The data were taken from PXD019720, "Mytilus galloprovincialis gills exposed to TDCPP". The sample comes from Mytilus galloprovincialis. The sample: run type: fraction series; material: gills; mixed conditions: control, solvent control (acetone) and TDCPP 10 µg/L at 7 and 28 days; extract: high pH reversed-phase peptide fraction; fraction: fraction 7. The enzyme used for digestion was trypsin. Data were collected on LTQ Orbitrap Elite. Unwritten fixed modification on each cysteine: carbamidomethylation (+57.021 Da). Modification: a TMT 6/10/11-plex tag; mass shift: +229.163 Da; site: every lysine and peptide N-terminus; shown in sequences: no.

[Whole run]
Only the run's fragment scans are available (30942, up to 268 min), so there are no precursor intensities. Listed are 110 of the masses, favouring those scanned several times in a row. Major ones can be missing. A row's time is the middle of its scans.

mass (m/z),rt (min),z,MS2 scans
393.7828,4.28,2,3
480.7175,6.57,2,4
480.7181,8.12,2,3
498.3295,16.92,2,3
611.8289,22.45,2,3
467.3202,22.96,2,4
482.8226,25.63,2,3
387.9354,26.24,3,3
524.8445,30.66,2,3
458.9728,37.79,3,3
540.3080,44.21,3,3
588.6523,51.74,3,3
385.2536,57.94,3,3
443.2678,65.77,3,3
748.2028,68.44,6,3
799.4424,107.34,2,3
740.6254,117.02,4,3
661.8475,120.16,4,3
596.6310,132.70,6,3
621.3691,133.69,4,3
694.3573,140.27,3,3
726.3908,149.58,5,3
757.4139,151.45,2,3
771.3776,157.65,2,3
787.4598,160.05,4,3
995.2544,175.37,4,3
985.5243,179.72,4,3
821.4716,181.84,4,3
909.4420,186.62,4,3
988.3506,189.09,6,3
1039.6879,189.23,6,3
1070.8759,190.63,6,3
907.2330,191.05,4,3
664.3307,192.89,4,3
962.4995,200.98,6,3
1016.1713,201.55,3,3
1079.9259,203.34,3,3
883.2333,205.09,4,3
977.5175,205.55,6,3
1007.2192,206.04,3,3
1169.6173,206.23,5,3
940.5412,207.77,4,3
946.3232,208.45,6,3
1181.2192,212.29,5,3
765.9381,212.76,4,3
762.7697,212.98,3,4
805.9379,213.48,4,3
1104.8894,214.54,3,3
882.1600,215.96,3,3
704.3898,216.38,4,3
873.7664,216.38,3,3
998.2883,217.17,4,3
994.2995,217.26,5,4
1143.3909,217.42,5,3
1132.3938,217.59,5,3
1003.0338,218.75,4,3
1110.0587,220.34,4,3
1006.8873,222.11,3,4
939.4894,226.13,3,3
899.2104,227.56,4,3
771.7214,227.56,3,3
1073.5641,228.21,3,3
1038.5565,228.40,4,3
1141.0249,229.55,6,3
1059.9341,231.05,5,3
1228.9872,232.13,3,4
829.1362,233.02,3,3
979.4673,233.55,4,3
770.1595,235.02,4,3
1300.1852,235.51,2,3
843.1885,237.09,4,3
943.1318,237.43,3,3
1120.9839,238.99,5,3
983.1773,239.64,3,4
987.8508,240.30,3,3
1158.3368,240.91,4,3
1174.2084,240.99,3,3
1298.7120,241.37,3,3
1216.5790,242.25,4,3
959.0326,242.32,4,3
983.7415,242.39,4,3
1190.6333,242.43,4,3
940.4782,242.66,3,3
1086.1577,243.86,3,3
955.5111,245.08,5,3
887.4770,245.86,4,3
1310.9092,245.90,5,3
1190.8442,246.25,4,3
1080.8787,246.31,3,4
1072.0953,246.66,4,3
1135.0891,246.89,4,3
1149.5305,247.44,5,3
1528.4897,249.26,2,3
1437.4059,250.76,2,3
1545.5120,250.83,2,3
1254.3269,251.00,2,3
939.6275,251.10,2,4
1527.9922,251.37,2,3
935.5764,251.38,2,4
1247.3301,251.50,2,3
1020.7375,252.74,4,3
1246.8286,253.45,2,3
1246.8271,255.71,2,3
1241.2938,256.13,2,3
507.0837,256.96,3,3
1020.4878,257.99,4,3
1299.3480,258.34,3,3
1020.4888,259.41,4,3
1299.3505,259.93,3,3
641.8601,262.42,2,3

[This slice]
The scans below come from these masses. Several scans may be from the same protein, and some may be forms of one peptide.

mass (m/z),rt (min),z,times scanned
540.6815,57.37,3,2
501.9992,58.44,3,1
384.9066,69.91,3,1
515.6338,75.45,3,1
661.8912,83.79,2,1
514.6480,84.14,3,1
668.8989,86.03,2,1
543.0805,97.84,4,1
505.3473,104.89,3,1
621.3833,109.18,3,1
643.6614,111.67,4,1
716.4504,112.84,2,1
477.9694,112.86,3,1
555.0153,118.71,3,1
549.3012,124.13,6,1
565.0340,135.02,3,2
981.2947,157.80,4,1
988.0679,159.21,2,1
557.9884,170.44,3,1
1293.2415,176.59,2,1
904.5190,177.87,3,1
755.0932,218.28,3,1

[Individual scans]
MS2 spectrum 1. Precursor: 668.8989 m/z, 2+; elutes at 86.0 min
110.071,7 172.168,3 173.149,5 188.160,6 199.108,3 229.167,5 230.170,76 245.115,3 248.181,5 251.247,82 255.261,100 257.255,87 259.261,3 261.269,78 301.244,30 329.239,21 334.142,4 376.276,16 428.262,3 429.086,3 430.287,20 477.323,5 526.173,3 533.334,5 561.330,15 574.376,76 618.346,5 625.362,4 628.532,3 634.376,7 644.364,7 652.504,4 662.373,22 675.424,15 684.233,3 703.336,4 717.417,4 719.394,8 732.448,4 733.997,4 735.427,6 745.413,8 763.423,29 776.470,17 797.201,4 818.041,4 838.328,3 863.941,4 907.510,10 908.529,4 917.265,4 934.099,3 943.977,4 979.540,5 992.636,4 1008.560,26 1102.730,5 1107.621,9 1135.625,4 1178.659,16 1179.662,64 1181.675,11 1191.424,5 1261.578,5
Possible identities: {"VTMTTPTK": "99%"}
Protein: Calponin-homology (CH) domain-containing protein (MGAL_10B092334B, A0A8B6CDM1)
Interpreted peaks: 230.17 cleaved tag, 301.24 a1, 329.24 b1, 334.14 int(TMT), 376.28 y1, 430.29 b2, 477.32 y2, 533.33 a3, 561.33 b3, 574.38 y3, 634.38 a4, 644.36 b4-H2O, 662.37 b4, 675.42 y4, 735.43 a5, 745.41 b5-H2O, 763.42 b5, 776.47 y5, 907.51 y6, 1008.56 y7

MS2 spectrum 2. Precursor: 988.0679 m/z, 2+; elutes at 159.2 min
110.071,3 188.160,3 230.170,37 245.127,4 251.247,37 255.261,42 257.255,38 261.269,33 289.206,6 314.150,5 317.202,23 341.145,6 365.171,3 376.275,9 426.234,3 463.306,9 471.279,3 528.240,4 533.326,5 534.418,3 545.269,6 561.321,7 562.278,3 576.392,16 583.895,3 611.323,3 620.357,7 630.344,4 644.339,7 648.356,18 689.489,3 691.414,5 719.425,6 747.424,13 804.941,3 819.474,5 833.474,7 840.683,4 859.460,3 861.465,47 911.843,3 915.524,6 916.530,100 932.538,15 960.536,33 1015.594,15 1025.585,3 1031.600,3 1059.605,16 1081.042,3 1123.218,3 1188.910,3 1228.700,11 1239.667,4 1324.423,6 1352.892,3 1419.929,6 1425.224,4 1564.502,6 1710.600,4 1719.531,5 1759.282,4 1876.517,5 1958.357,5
Possible identities: {"SPFSVNVVPGADLSK": "99%"}
Protein: Calponin-homology (CH) domain-containing protein (MGAL_10B092334B, A0A8B6CDM1)
Interpreted peaks: 230.17 cleaved tag, 245.13 int(PF), 289.21 a1, 317.20 b1, 341.15 int(PGAD), 376.28 y1, 463.31 y2, 533.33 a3, 545.27 int(PFSVN), 561.32 b3, 576.39 y3, 620.36 a4, 630.34 b4-H2O, 644.34 int(PFSVNV), 648.36 b4, 691.41 y4, 719.43 a5, 747.42 b5, 819.47 y6, 833.47 a6, 861.47 b6, 916.53 y7, 932.54 a7, 960.54 b7, 1015.59 y8, 1031.60 a8, 1059.61 b8, 1228.70 y10

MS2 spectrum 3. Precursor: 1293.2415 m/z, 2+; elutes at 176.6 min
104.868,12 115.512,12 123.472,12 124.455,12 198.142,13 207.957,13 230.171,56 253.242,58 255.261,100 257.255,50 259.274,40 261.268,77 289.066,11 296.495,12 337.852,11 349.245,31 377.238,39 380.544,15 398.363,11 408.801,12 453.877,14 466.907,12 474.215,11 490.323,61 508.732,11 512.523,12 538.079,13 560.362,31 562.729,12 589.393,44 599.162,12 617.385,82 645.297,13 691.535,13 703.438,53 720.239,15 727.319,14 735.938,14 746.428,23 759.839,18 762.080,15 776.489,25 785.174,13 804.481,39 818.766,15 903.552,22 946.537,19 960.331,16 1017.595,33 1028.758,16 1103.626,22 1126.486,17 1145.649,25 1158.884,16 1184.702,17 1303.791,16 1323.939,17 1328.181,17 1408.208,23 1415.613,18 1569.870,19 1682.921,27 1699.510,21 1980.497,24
Possible identities: {"FLVNTVNAGPGALGVTVEGPSK": "99%"}
Protein: Calponin-homology (CH) domain-containing protein (MGAL_10B092334B, A0A8B6CDM1)
Interpreted peaks: 230.17 cleaved tag, 349.25 a1, 377.24 b1, 490.32 b2, 560.36 y3, 589.39 b3, 617.39 y4, 703.44 b4, 746.43 y5, 776.49 a5, 804.48 b5, 903.55 b6, 946.54 y7, 1017.60 b7, 1145.65 b9, 1682.92 y16

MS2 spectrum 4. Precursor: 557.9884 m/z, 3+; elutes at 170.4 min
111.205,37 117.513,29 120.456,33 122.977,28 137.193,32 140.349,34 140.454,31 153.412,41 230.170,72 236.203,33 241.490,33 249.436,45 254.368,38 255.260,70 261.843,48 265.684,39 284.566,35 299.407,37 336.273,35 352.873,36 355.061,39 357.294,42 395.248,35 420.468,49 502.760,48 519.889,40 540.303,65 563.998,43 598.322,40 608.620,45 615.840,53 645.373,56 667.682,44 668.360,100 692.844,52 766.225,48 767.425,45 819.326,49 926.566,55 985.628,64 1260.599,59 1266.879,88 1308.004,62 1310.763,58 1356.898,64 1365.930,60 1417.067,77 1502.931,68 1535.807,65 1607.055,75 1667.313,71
Possible identities: {"FYGAVFLPDGK": "90%"}
Protein: Uncharacterized protein (MGAL_10B014376, A0A8B6HNV5)
Interpreted peaks: 230.17 cleaved tag, 540.30 b2, 645.37 y4, 668.36 b4, 767.43 b5

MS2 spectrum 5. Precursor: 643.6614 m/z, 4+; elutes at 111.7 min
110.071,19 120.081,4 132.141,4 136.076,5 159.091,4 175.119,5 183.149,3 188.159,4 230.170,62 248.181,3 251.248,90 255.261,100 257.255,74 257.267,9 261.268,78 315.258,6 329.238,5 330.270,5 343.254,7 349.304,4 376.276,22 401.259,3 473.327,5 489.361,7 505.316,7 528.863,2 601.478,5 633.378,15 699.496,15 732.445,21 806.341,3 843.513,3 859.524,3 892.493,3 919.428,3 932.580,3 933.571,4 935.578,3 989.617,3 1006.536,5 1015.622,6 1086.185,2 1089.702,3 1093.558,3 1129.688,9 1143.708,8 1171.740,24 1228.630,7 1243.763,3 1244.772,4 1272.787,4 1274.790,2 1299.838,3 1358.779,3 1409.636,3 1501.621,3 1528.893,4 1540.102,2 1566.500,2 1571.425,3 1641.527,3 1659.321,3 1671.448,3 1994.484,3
Possible identities: {"VKVTGLDTPIKVQEK": "90%"}
Protein: Calponin-homology (CH) domain-containing protein (MGAL_10B092334B, A0A8B6CDM1)
Interpreted peaks: 230.17 cleaved tag, 329.24 b1, 376.28 y1, 505.32 y2, 528.86 b6²⁺, 633.38 y3, 732.45 y4, 843.51 y11²⁺, 1089.70 y5, 1171.74 b7, 1272.79 b8, 1299.84 y7

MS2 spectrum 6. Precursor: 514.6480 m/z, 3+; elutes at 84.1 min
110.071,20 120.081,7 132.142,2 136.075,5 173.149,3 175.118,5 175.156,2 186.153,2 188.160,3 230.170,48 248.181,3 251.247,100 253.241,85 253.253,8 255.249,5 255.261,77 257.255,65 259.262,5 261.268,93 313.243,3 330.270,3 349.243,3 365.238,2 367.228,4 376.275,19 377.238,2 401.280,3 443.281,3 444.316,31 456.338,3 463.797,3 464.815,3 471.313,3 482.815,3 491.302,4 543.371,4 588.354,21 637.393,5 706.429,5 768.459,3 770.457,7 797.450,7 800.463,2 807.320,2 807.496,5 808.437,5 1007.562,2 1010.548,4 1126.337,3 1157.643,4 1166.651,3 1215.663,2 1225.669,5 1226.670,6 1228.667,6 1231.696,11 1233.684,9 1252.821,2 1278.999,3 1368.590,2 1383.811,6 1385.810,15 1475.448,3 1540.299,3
Possible identities: {"FKGYPDK": "90%"}
Protein: Uncharacterized protein (MGAL_10B080878, A0A8B6C591)
Interpreted peaks: 120.08 Imm-F, 136.08 Imm-Y, 230.17 cleaved tag, 349.24 a1, 376.28 y1, 377.24 b1, 491.30 y2, 588.35 y3, 808.44 y5, 1166.65 b6

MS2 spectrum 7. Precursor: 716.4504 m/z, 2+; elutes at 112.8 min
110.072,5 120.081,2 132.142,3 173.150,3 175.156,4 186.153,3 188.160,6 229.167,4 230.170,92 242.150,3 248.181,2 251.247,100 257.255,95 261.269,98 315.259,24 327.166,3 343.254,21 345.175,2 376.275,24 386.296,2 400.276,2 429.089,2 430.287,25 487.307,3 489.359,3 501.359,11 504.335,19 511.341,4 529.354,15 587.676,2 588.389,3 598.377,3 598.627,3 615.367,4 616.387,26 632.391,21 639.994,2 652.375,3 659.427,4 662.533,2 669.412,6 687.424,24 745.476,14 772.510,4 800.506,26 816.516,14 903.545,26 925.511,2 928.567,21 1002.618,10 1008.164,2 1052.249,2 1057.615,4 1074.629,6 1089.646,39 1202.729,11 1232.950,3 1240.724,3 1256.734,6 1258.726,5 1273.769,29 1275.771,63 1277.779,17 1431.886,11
Possible identities: {"ISVSALQQK": "99%"}
Protein: Calponin-homology (CH) domain-containing protein (MGAL_10B092334B, A0A8B6CDM1)
Interpreted peaks: 230.17 cleaved tag, 315.26 a1, 343.25 b1, 345.18 int(SVSA), 376.28 y1, 430.29 b2, 487.31 y2-NH3, 501.36 a3, 504.34 y2, 511.34 b3-H2O, 529.35 b3, 588.39 a4, 598.38 b4-H2O, 615.37 y3-NH3, 616.39 b4, 632.39 y3, 659.43 a5, 669.41 b5-H2O, 687.42 b5, 745.48 y4, 772.51 a6, 800.51 b6, 816.52 y5, 903.55 y6, 928.57 b7, 1002.62 y7, 1089.65 y8, 1431.89 prec

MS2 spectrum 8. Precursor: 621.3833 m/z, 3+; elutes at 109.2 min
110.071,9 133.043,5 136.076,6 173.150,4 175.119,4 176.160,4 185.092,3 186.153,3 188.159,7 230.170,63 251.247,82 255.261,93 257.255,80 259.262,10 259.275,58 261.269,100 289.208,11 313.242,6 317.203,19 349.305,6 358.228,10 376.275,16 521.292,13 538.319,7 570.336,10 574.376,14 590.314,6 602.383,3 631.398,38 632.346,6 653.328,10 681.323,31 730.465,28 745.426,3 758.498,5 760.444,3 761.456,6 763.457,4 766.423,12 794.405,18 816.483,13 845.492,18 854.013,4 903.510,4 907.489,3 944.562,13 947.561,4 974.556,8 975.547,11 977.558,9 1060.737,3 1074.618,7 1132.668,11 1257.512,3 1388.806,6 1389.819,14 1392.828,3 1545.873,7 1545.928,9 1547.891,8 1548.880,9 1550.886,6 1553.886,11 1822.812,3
Possible identities: {"SPFKVDVGPTK": "99%"}
Protein: Calponin-homology (CH) domain-containing protein (MGAL_10B092334B, A0A8B6CDM1)
Interpreted peaks: 230.17 cleaved tag, 289.21 a1, 317.20 b1, 376.28 y1, 574.38 y3, 631.40 y4, 730.47 y5, 845.49 y6, 944.56 y7, 1132.67 b6, 1545.93 y10

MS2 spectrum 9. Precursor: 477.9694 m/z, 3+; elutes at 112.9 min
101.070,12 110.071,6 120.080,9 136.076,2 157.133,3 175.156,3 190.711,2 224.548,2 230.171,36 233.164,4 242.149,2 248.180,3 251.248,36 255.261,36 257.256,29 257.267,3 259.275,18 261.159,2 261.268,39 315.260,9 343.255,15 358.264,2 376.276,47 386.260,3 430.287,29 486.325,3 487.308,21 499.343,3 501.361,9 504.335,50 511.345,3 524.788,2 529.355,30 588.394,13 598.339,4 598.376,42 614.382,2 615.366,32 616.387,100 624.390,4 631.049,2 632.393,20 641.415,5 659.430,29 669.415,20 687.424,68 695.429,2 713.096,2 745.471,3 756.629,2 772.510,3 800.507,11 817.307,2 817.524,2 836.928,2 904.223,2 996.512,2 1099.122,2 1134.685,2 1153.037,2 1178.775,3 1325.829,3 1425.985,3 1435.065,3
Same neutral mass as scan 7, in a different charge state and at about the same time. The peaks in common include scan 7's b3, b4, b5, b6, y1, y2, y3 and y4.
Possible identities: {"ISVSALQQK": "99%"}
Protein: Calponin-homology (CH) domain-containing protein (MGAL_10B092334B, A0A8B6CDM1)
Interpreted peaks: 101.07 Imm-Q, 230.17 cleaved tag, 242.15 int(LQ), 315.26 a1, 343.26 b1, 358.26 y1-H2O, 376.28 y1, 430.29 b2, 486.33 y2-H2O, 487.31 y2-NH3, 501.36 a3, 504.34 y2, 511.35 b3-H2O, 529.36 b3, 588.39 a4, 598.38 b4-H2O, 614.38 y3-H2O, 615.37 y3-NH3, 616.39 b4, 632.39 y3, 659.43 a5, 669.42 b5-H2O, 687.42 b5, 745.47 y4, 772.51 a6, 800.51 b6

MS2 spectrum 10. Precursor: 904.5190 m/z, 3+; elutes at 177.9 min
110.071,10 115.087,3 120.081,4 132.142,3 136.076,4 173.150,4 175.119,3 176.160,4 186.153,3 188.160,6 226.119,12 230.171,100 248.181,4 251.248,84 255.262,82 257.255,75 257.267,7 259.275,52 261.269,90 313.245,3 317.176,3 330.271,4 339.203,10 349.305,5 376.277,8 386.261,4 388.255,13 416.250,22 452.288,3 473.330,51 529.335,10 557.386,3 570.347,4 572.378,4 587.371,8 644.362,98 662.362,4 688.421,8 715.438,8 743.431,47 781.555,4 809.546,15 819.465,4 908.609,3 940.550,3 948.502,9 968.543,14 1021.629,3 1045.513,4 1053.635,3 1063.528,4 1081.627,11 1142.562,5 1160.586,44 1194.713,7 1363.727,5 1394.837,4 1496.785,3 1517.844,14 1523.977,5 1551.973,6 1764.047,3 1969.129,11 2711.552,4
Possible identities: {"WLDVPQLIKPDEMTNPK": "99%"}
Protein: Calponin-homology (CH) domain-containing protein (MGAL_10B092334B, A0A8B6CDM1)
Interpreted peaks: 230.17 cleaved tag, 339.20 int(PQL), 376.28 y1, 388.26 a1, 416.25 b1, 452.29 int(PQLI), 473.33 y2, 529.34 b2, 570.35 y3-NH3, 587.37 y3, 644.36 b3, 688.42 y4, 715.44 a4, 743.43 b4, 809.55 int(PQLIK), 819.47 y5, 940.55 a6, 948.50 y6, 968.54 b6, 1045.51 y7-H2O, 1053.64 a7, 1063.53 y7, 1081.63 b7, 1160.59 y8, 1194.71 b8, 1517.84 y9, 1523.98 a9, 1551.97 b9, 1764.05 b11, 1969.13 y13, 2711.55 prec

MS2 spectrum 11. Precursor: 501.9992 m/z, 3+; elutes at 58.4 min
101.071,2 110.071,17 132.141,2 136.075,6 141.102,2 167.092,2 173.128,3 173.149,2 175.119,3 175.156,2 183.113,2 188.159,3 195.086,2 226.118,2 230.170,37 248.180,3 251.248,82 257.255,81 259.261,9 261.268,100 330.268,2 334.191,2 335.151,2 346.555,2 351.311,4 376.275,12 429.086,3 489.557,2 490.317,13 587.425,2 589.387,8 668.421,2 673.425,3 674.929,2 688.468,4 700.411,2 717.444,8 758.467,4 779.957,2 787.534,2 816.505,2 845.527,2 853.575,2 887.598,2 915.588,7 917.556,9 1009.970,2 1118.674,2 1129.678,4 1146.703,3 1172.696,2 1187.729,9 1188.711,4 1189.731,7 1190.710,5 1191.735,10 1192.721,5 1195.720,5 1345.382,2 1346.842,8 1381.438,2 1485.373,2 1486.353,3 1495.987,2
Possible identities: {"KTVQVNK": "90%"}
Protein: Calponin-homology (CH) domain-containing protein (MGAL_10B092334B, A0A8B6CDM1)
Interpreted peaks: 101.07 Imm-Q, 230.17 cleaved tag, 376.28 y1, 490.32 y2, 587.43 b1, 589.39 y3, 688.47 b2, 700.41 y4-NH3, 717.44 y4, 787.53 b3, 816.51 y5, 887.60 a4, 915.59 b4, 917.56 y6

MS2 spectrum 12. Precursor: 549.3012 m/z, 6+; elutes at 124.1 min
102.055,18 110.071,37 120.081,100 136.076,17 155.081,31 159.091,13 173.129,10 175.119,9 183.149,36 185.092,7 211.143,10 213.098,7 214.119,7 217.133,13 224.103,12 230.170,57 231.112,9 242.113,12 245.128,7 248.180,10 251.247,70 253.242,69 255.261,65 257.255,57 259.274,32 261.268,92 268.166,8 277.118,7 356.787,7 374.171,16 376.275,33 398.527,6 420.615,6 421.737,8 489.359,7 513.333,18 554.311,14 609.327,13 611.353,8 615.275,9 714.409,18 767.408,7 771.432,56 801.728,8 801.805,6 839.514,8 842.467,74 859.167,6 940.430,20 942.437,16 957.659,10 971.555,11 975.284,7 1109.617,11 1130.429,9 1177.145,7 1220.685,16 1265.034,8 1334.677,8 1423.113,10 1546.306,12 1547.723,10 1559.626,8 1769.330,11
Possible identities: {"HKDMHIPGSPFEFTVGPIAGGGSHK": "90%"}
Protein: Calponin-homology (CH) domain-containing protein (MGAL_10B092334B, A0A8B6CDM1)
Interpreted peaks: 102.06 Imm-E, 110.07 Imm-H, 120.08 Imm-F, 224.10 int(PGS-H2O), 230.17 cleaved tag, 242.11 int(PGS), 268.17 int(IPG), 374.17 int(PFE), 376.28 y1, 421.74 y7²⁺, 513.33 y2, 554.31 b5²⁺, 615.28 int(PGSPFE), 714.41 y5, 771.43 y6, 839.51 b3, 842.47 y7, 1109.62 y10, 1220.69 b6

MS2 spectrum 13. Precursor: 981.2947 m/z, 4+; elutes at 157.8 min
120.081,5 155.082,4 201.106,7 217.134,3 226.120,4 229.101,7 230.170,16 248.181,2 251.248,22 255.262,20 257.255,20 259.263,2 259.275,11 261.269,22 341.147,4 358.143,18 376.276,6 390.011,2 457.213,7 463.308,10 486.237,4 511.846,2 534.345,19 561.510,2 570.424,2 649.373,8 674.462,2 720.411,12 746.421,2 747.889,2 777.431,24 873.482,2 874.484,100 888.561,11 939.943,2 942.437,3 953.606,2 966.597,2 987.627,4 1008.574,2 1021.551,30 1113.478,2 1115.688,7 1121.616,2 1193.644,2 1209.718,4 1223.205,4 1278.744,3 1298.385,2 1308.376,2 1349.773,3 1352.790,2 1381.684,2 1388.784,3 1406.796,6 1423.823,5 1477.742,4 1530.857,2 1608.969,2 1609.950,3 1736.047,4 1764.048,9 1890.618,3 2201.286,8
Possible identities: {"SKVDVQYAGKPVPGSPFPMEVFPGADASK": "99%"}
Protein: Calponin-homology (CH) domain-containing protein (MGAL_10B092334B, A0A8B6CDM1)
Interpreted peaks: 120.08 Imm-F, 155.08 int(PG), 201.11 int(PM-CO), 226.12 int(PGA), 229.10 int(PM), 230.17 cleaved tag, 341.15 int(PGAD), 358.14 int(PME), 376.28 y1, 457.21 int(PMEV), 463.31 y2, 486.24 int(PGSPF), 534.35 y3, 649.37 y4, 674.46 b2, 720.41 y5, 777.43 y6, 874.48 y7, 888.56 b4, 987.63 b5, 1021.55 y8, 1115.69 b6, 1223.21 b17²⁺, 1278.74 b7, 1349.77 b8, 1388.78 b9-H2O, 1406.80 b9, 1477.74 y12, 1764.05 b10, 2201.29 b15

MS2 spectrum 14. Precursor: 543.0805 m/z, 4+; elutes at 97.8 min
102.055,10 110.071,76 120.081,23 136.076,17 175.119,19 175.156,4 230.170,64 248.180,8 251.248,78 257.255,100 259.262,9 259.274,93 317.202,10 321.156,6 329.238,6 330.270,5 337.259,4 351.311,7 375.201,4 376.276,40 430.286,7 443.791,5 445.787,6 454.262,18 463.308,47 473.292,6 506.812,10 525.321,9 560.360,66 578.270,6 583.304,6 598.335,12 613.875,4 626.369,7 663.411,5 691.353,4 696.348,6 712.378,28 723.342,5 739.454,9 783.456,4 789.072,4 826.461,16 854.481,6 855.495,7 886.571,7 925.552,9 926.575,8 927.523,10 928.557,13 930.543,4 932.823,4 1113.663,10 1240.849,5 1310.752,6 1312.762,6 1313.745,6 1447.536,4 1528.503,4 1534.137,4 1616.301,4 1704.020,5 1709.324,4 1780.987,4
Possible identities: {"VNKPDTIVFHPSK": "99%"}
Protein: Uncharacterized protein (MGAL_10B014376, A0A8B6HNV5)
Interpreted peaks: 110.07 Imm-H, 120.08 Imm-F, 230.17 cleaved tag, 329.24 b1, 376.28 y1, 463.31 y2, 506.81 b5²⁺, 560.36 y3, 613.88 b7²⁺, 663.41 b8²⁺, 855.50 y11-NH3²⁺, 925.55 y6-H2O, 1113.66 b6

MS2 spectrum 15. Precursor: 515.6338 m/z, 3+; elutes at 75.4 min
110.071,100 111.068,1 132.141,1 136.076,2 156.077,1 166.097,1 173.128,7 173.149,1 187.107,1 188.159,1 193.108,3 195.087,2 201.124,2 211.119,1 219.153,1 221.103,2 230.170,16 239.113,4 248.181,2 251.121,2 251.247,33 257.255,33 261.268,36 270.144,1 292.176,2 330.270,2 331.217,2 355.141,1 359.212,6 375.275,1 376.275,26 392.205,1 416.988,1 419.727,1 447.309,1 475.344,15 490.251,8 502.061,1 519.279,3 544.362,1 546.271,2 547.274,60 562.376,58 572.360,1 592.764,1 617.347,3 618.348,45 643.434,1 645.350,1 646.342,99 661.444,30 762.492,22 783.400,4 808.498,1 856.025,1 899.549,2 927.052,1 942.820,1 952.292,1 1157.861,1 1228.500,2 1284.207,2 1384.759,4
Possible identities: {"EMGVHTVSVK": "99%"}
Protein: Calponin-homology (CH) domain-containing protein (MGAL_10B092334B, A0A8B6CDM1)
Interpreted peaks: 110.07 Imm-H, 173.13 int(TV-CO), 187.11 int(VS), 201.12 int(TV), 211.12 int(HT-CO), 221.10 int(HT-H2O), 230.17 cleaved tag, 239.11 int(HT), 331.22 a1, 359.21 b1, 376.28 y1, 392.21 b5²⁺, 475.34 y2, 490.25 b2, 519.28 a3, 544.36 y3-H2O, 547.27 b3, 562.38 y3, 618.35 a4, 643.43 y4-H2O, 646.34 b4, 661.44 y4, 762.49 y5, 783.40 b5, 899.55 y6

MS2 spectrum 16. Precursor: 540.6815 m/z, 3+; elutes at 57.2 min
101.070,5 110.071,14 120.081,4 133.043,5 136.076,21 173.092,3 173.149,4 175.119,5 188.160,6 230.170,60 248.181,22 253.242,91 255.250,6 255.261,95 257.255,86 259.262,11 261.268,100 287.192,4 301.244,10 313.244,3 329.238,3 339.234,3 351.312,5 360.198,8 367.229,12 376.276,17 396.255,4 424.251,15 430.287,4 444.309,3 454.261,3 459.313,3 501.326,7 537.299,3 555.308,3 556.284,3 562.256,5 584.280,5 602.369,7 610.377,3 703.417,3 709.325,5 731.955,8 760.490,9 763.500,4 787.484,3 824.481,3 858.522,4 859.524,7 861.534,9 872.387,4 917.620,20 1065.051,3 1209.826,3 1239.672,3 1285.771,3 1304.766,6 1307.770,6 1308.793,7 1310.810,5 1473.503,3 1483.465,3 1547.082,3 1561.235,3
Possible identities: {"VTATTPSKK": "90%"}
Protein: Calponin-homology (CH) domain-containing protein (MGAL_10B092334B, A0A8B6CDM1)
Interpreted peaks: 230.17 cleaved tag, 301.24 a1, 329.24 b1, 376.28 y1, 430.29 b2, 459.31 y4²⁺, 501.33 b3, 602.37 b4, 703.42 b5, 917.62 y4

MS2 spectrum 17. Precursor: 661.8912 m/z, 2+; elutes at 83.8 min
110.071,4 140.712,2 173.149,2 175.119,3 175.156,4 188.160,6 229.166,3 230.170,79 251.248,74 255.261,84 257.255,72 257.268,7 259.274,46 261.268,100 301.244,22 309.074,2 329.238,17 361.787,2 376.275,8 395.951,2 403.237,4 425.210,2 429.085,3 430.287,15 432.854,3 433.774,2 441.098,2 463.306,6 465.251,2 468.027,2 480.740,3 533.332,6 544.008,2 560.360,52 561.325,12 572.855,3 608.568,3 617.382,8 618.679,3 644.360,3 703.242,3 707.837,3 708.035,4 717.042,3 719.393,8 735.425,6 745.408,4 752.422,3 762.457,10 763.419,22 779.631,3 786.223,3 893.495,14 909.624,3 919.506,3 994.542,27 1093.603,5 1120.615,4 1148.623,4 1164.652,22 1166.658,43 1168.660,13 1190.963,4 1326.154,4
Possible identities: {"VTMTTPSK": "99%"}
Protein: Calponin-homology (CH) domain-containing protein (MGAL_10B092334B, A0A8B6CDM1)
Interpreted peaks: 230.17 cleaved tag, 301.24 a1, 329.24 b1, 376.28 y1, 430.29 b2, 463.31 y2, 533.33 a3, 560.36 y3, 561.33 b3, 644.36 b4-H2O, 735.43 a5, 745.41 b5-H2O, 762.46 y5, 763.42 b5, 893.50 y6, 994.54 y7

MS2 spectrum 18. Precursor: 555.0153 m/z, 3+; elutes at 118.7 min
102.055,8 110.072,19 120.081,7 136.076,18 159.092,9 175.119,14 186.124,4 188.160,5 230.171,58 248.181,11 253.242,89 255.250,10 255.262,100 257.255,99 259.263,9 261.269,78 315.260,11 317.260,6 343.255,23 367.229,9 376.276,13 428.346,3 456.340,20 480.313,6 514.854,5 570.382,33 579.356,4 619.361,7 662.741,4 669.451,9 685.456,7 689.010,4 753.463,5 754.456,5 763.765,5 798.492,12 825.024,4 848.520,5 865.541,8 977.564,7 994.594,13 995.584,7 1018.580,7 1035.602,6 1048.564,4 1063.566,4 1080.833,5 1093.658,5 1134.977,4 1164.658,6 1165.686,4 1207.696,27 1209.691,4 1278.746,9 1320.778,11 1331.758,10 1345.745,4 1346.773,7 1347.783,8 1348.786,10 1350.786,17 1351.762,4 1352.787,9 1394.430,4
Possible identities: {"LINVEYGKLR": "99%"}
Protein: Large ribosomal subunit protein eL14 (MGAL_10B086281, A0A8B6G756)
Interpreted peaks: 102.06 Imm-E, 136.08 Imm-Y, 175.12 y1, 230.17 cleaved tag, 315.26 a1, 343.26 b1, 428.35 a2, 456.34 b2, 570.38 b3, 669.45 b4, 685.46 y4-NH3, 798.49 b5, 848.52 y5-NH3, 865.54 y5, 977.56 y6-NH3, 994.59 y6, 1018.58 b7, 1093.66 y7, 1207.70 y8, 1320.78 y9

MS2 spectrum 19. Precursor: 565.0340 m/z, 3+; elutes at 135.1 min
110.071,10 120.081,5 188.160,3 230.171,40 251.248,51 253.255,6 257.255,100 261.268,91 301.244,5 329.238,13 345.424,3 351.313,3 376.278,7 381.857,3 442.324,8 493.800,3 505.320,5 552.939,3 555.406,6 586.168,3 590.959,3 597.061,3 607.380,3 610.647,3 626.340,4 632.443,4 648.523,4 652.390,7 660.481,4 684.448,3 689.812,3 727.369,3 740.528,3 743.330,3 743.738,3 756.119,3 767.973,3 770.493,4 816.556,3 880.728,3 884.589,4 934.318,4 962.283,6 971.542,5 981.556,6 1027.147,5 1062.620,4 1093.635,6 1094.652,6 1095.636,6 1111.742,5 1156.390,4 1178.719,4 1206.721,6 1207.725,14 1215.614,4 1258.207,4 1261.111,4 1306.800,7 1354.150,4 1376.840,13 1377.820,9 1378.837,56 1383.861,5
Possible identities: {"VLLEKFEK": "90%"}
Protein: Uncharacterized protein (MGAL_10B014376, A0A8B6HNV5)
Interpreted peaks: 120.08 Imm-F, 230.17 cleaved tag, 301.24 a1, 329.24 b1, 376.28 y1, 442.32 b2, 505.32 y2, 555.41 b3, 652.39 y3, 684.45 b4

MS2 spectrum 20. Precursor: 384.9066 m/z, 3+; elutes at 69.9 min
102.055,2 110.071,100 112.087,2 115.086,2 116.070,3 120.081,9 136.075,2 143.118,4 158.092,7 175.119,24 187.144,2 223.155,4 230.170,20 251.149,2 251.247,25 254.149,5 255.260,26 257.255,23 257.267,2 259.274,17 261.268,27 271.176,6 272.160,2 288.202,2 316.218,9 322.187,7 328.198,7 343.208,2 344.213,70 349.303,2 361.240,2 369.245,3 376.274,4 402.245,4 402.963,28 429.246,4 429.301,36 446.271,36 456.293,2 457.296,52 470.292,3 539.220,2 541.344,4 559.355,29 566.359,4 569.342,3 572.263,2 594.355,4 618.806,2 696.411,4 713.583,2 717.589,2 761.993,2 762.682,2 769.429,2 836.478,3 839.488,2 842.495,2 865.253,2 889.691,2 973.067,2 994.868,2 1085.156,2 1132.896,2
Possible identities: {"NIHLTGIR": "99%"}
Protein: Large ribosomal subunit protein eL14 (MGAL_10B086281, A0A8B6G756)
Interpreted peaks: 110.07 Imm-H, 112.09 Imm-R-NH3, 158.09 y1-NH3, 175.12 y1, 223.16 int(IH-CO), 230.17 cleaved tag, 251.15 int(IH), 254.15 int(LTG-H2O), 271.18 y2-NH3, 272.16 int(LTG), 288.20 y2, 316.22 a1, 328.20 y3-NH3, 344.21 b1, 429.25 y4-NH3, 429.30 a2, 446.27 y4, 457.30 b2, 541.34 y5-H2O, 559.36 y5, 566.36 a3, 594.36 b3, 696.41 y6

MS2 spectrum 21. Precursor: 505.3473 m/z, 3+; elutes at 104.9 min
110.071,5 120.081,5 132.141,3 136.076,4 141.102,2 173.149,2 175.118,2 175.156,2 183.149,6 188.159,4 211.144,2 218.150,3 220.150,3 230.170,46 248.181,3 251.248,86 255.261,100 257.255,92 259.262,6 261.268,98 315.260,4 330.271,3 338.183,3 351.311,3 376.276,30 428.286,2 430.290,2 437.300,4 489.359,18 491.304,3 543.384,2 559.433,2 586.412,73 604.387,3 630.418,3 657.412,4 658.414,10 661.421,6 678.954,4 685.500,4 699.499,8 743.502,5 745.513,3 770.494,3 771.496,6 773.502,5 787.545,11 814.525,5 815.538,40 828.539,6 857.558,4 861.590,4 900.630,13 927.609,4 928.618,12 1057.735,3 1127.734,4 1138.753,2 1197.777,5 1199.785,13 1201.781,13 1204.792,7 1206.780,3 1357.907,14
Possible identities: {"KVEIPLK": "99%"}
Protein: Calponin-homology (CH) domain-containing protein (MGAL_10B092334B, A0A8B6CDM1)
Interpreted peaks: 230.17 cleaved tag, 376.28 y1, 489.36 y2, 559.43 a1, 586.41 y3, 699.50 y4, 787.55 a3, 815.54 b3, 828.54 y5, 900.63 a4, 927.61 y6, 928.62 b4, 1138.75 b6

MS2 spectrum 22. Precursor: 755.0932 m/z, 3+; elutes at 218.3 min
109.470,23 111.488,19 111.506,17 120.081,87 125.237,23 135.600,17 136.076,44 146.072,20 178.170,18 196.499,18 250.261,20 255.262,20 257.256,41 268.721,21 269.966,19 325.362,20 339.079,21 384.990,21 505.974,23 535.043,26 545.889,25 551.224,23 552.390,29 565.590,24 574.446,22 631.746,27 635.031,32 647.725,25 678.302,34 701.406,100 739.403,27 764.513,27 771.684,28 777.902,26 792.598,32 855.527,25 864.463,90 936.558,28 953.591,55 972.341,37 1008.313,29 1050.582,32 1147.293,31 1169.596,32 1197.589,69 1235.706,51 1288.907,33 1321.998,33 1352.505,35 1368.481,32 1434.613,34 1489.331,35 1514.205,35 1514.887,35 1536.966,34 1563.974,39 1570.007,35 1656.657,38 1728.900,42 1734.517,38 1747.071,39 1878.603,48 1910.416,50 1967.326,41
Possible identities: {"LGVSDYFGEIALILDRPR": "60%"}
Protein: cAMP-dependent protein kinase regulator (MGAL_10B005773, A0A8B6DWN7), if the peptide is right
Interpreted peaks: 120.08 Imm-F, 136.08 Imm-Y, 701.41 b5, 864.46 b6, 936.56 y8-NH3, 953.59 y8, 1197.59 b9, 1235.71 y11-NH3

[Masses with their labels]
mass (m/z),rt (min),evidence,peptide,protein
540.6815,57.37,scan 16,VTATTPSKK,Calponin-homology (CH) domain-containing protein (A0A8B6CDM1)
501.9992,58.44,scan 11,KTVQVNK,Calponin-homology (CH) domain-containing protein (A0A8B6CDM1)
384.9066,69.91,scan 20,NIHLTGIR,Large ribosomal subunit protein eL14 (A0A8B6G756)
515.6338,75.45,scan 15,EMGVHTVSVK,Calponin-homology (CH) domain-containing protein (A0A8B6CDM1)
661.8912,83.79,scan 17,VTMTTPSK,Calponin-homology (CH) domain-containing protein (A0A8B6CDM1)
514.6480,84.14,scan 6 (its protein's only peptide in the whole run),FKGYPDK,Uncharacterized protein (A0A8B6C591) (rests on one peptide)
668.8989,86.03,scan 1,VTMTTPTK,Calponin-homology (CH) domain-containing protein (A0A8B6CDM1)
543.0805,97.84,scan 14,VNKPDTIVFHPSK,Uncharacterized protein (A0A8B6HNV5)
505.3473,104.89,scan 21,KVEIPLK,Calponin-homology (CH) domain-containing protein (A0A8B6CDM1)
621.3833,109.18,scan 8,SPFKVDVGPTK,Calponin-homology (CH) domain-containing protein (A0A8B6CDM1)
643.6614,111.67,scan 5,VKVTGLDTPIKVQEK,Calponin-homology (CH) domain-containing protein (A0A8B6CDM1)
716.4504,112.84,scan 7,ISVSALQQK,Calponin-homology (CH) domain-containing protein (A0A8B6CDM1)
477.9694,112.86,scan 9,ISVSALQQK,Calponin-homology (CH) domain-containing protein (A0A8B6CDM1)
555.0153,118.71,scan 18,LINVEYGKLR,Large ribosomal subunit protein eL14 (A0A8B6G756)
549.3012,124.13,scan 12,HKDMHIPGSPFEFTVGPIAGGGSHK,Calponin-homology (CH) domain-containing protein (A0A8B6CDM1)
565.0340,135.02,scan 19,VLLEKFEK,Uncharacterized protein (A0A8B6HNV5)
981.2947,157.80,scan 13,SKVDVQYAGKPVPGSPFPMEVFPGADASK,Calponin-homology (CH) domain-containing protein (A0A8B6CDM1)
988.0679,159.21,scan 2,SPFSVNVVPGADLSK,Calponin-homology (CH) domain-containing protein (A0A8B6CDM1)
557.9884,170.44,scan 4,FYGAVFLPDGK,Uncharacterized protein (A0A8B6HNV5)
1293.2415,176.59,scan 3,FLVNTVNAGPGALGVTVEGPSK,Calponin-homology (CH) domain-containing protein (A0A8B6CDM1)
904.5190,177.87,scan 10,WLDVPQLIKPDEMTNPK,Calponin-homology (CH) domain-containing protein (A0A8B6CDM1)
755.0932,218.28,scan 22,LGVSDYFGEIALILDRPR (uncertain),"cAMP-dependent protein kinase regulator (A0A8B6DWN7), if the peptide is right"

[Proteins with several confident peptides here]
- Scans 1, 2, 3, 5, 7, 8, 9, 10, 11, 12, 13, 15, 16, 17 and 21: 14 peptides of Calponin-homology (CH) domain-containing protein (MGAL_10B092334B, A0A8B6CDM1). These scans cover residues 85-101, 421-431, 756-764, 851-858, 946-953, 955-961, 1103-1117, 1183-1197, 1651-1679, 1785-1791, 2291-2325, 2420-2428 and 2534-2555 of its 2730 residues.
- Scans 4, 14 and 19: 3 peptides of Uncharacterized protein (MGAL_10B014376, A0A8B6HNV5). These scans cover residues 26-36 and 221-241 of its 257 residues.
- Scans 18 and 20: 2 peptides of Large ribosomal subunit protein eL14 (MGAL_10B086281, A0A8B6G756). These scans cover residues 67-74 and 135-144 of its 164 residues.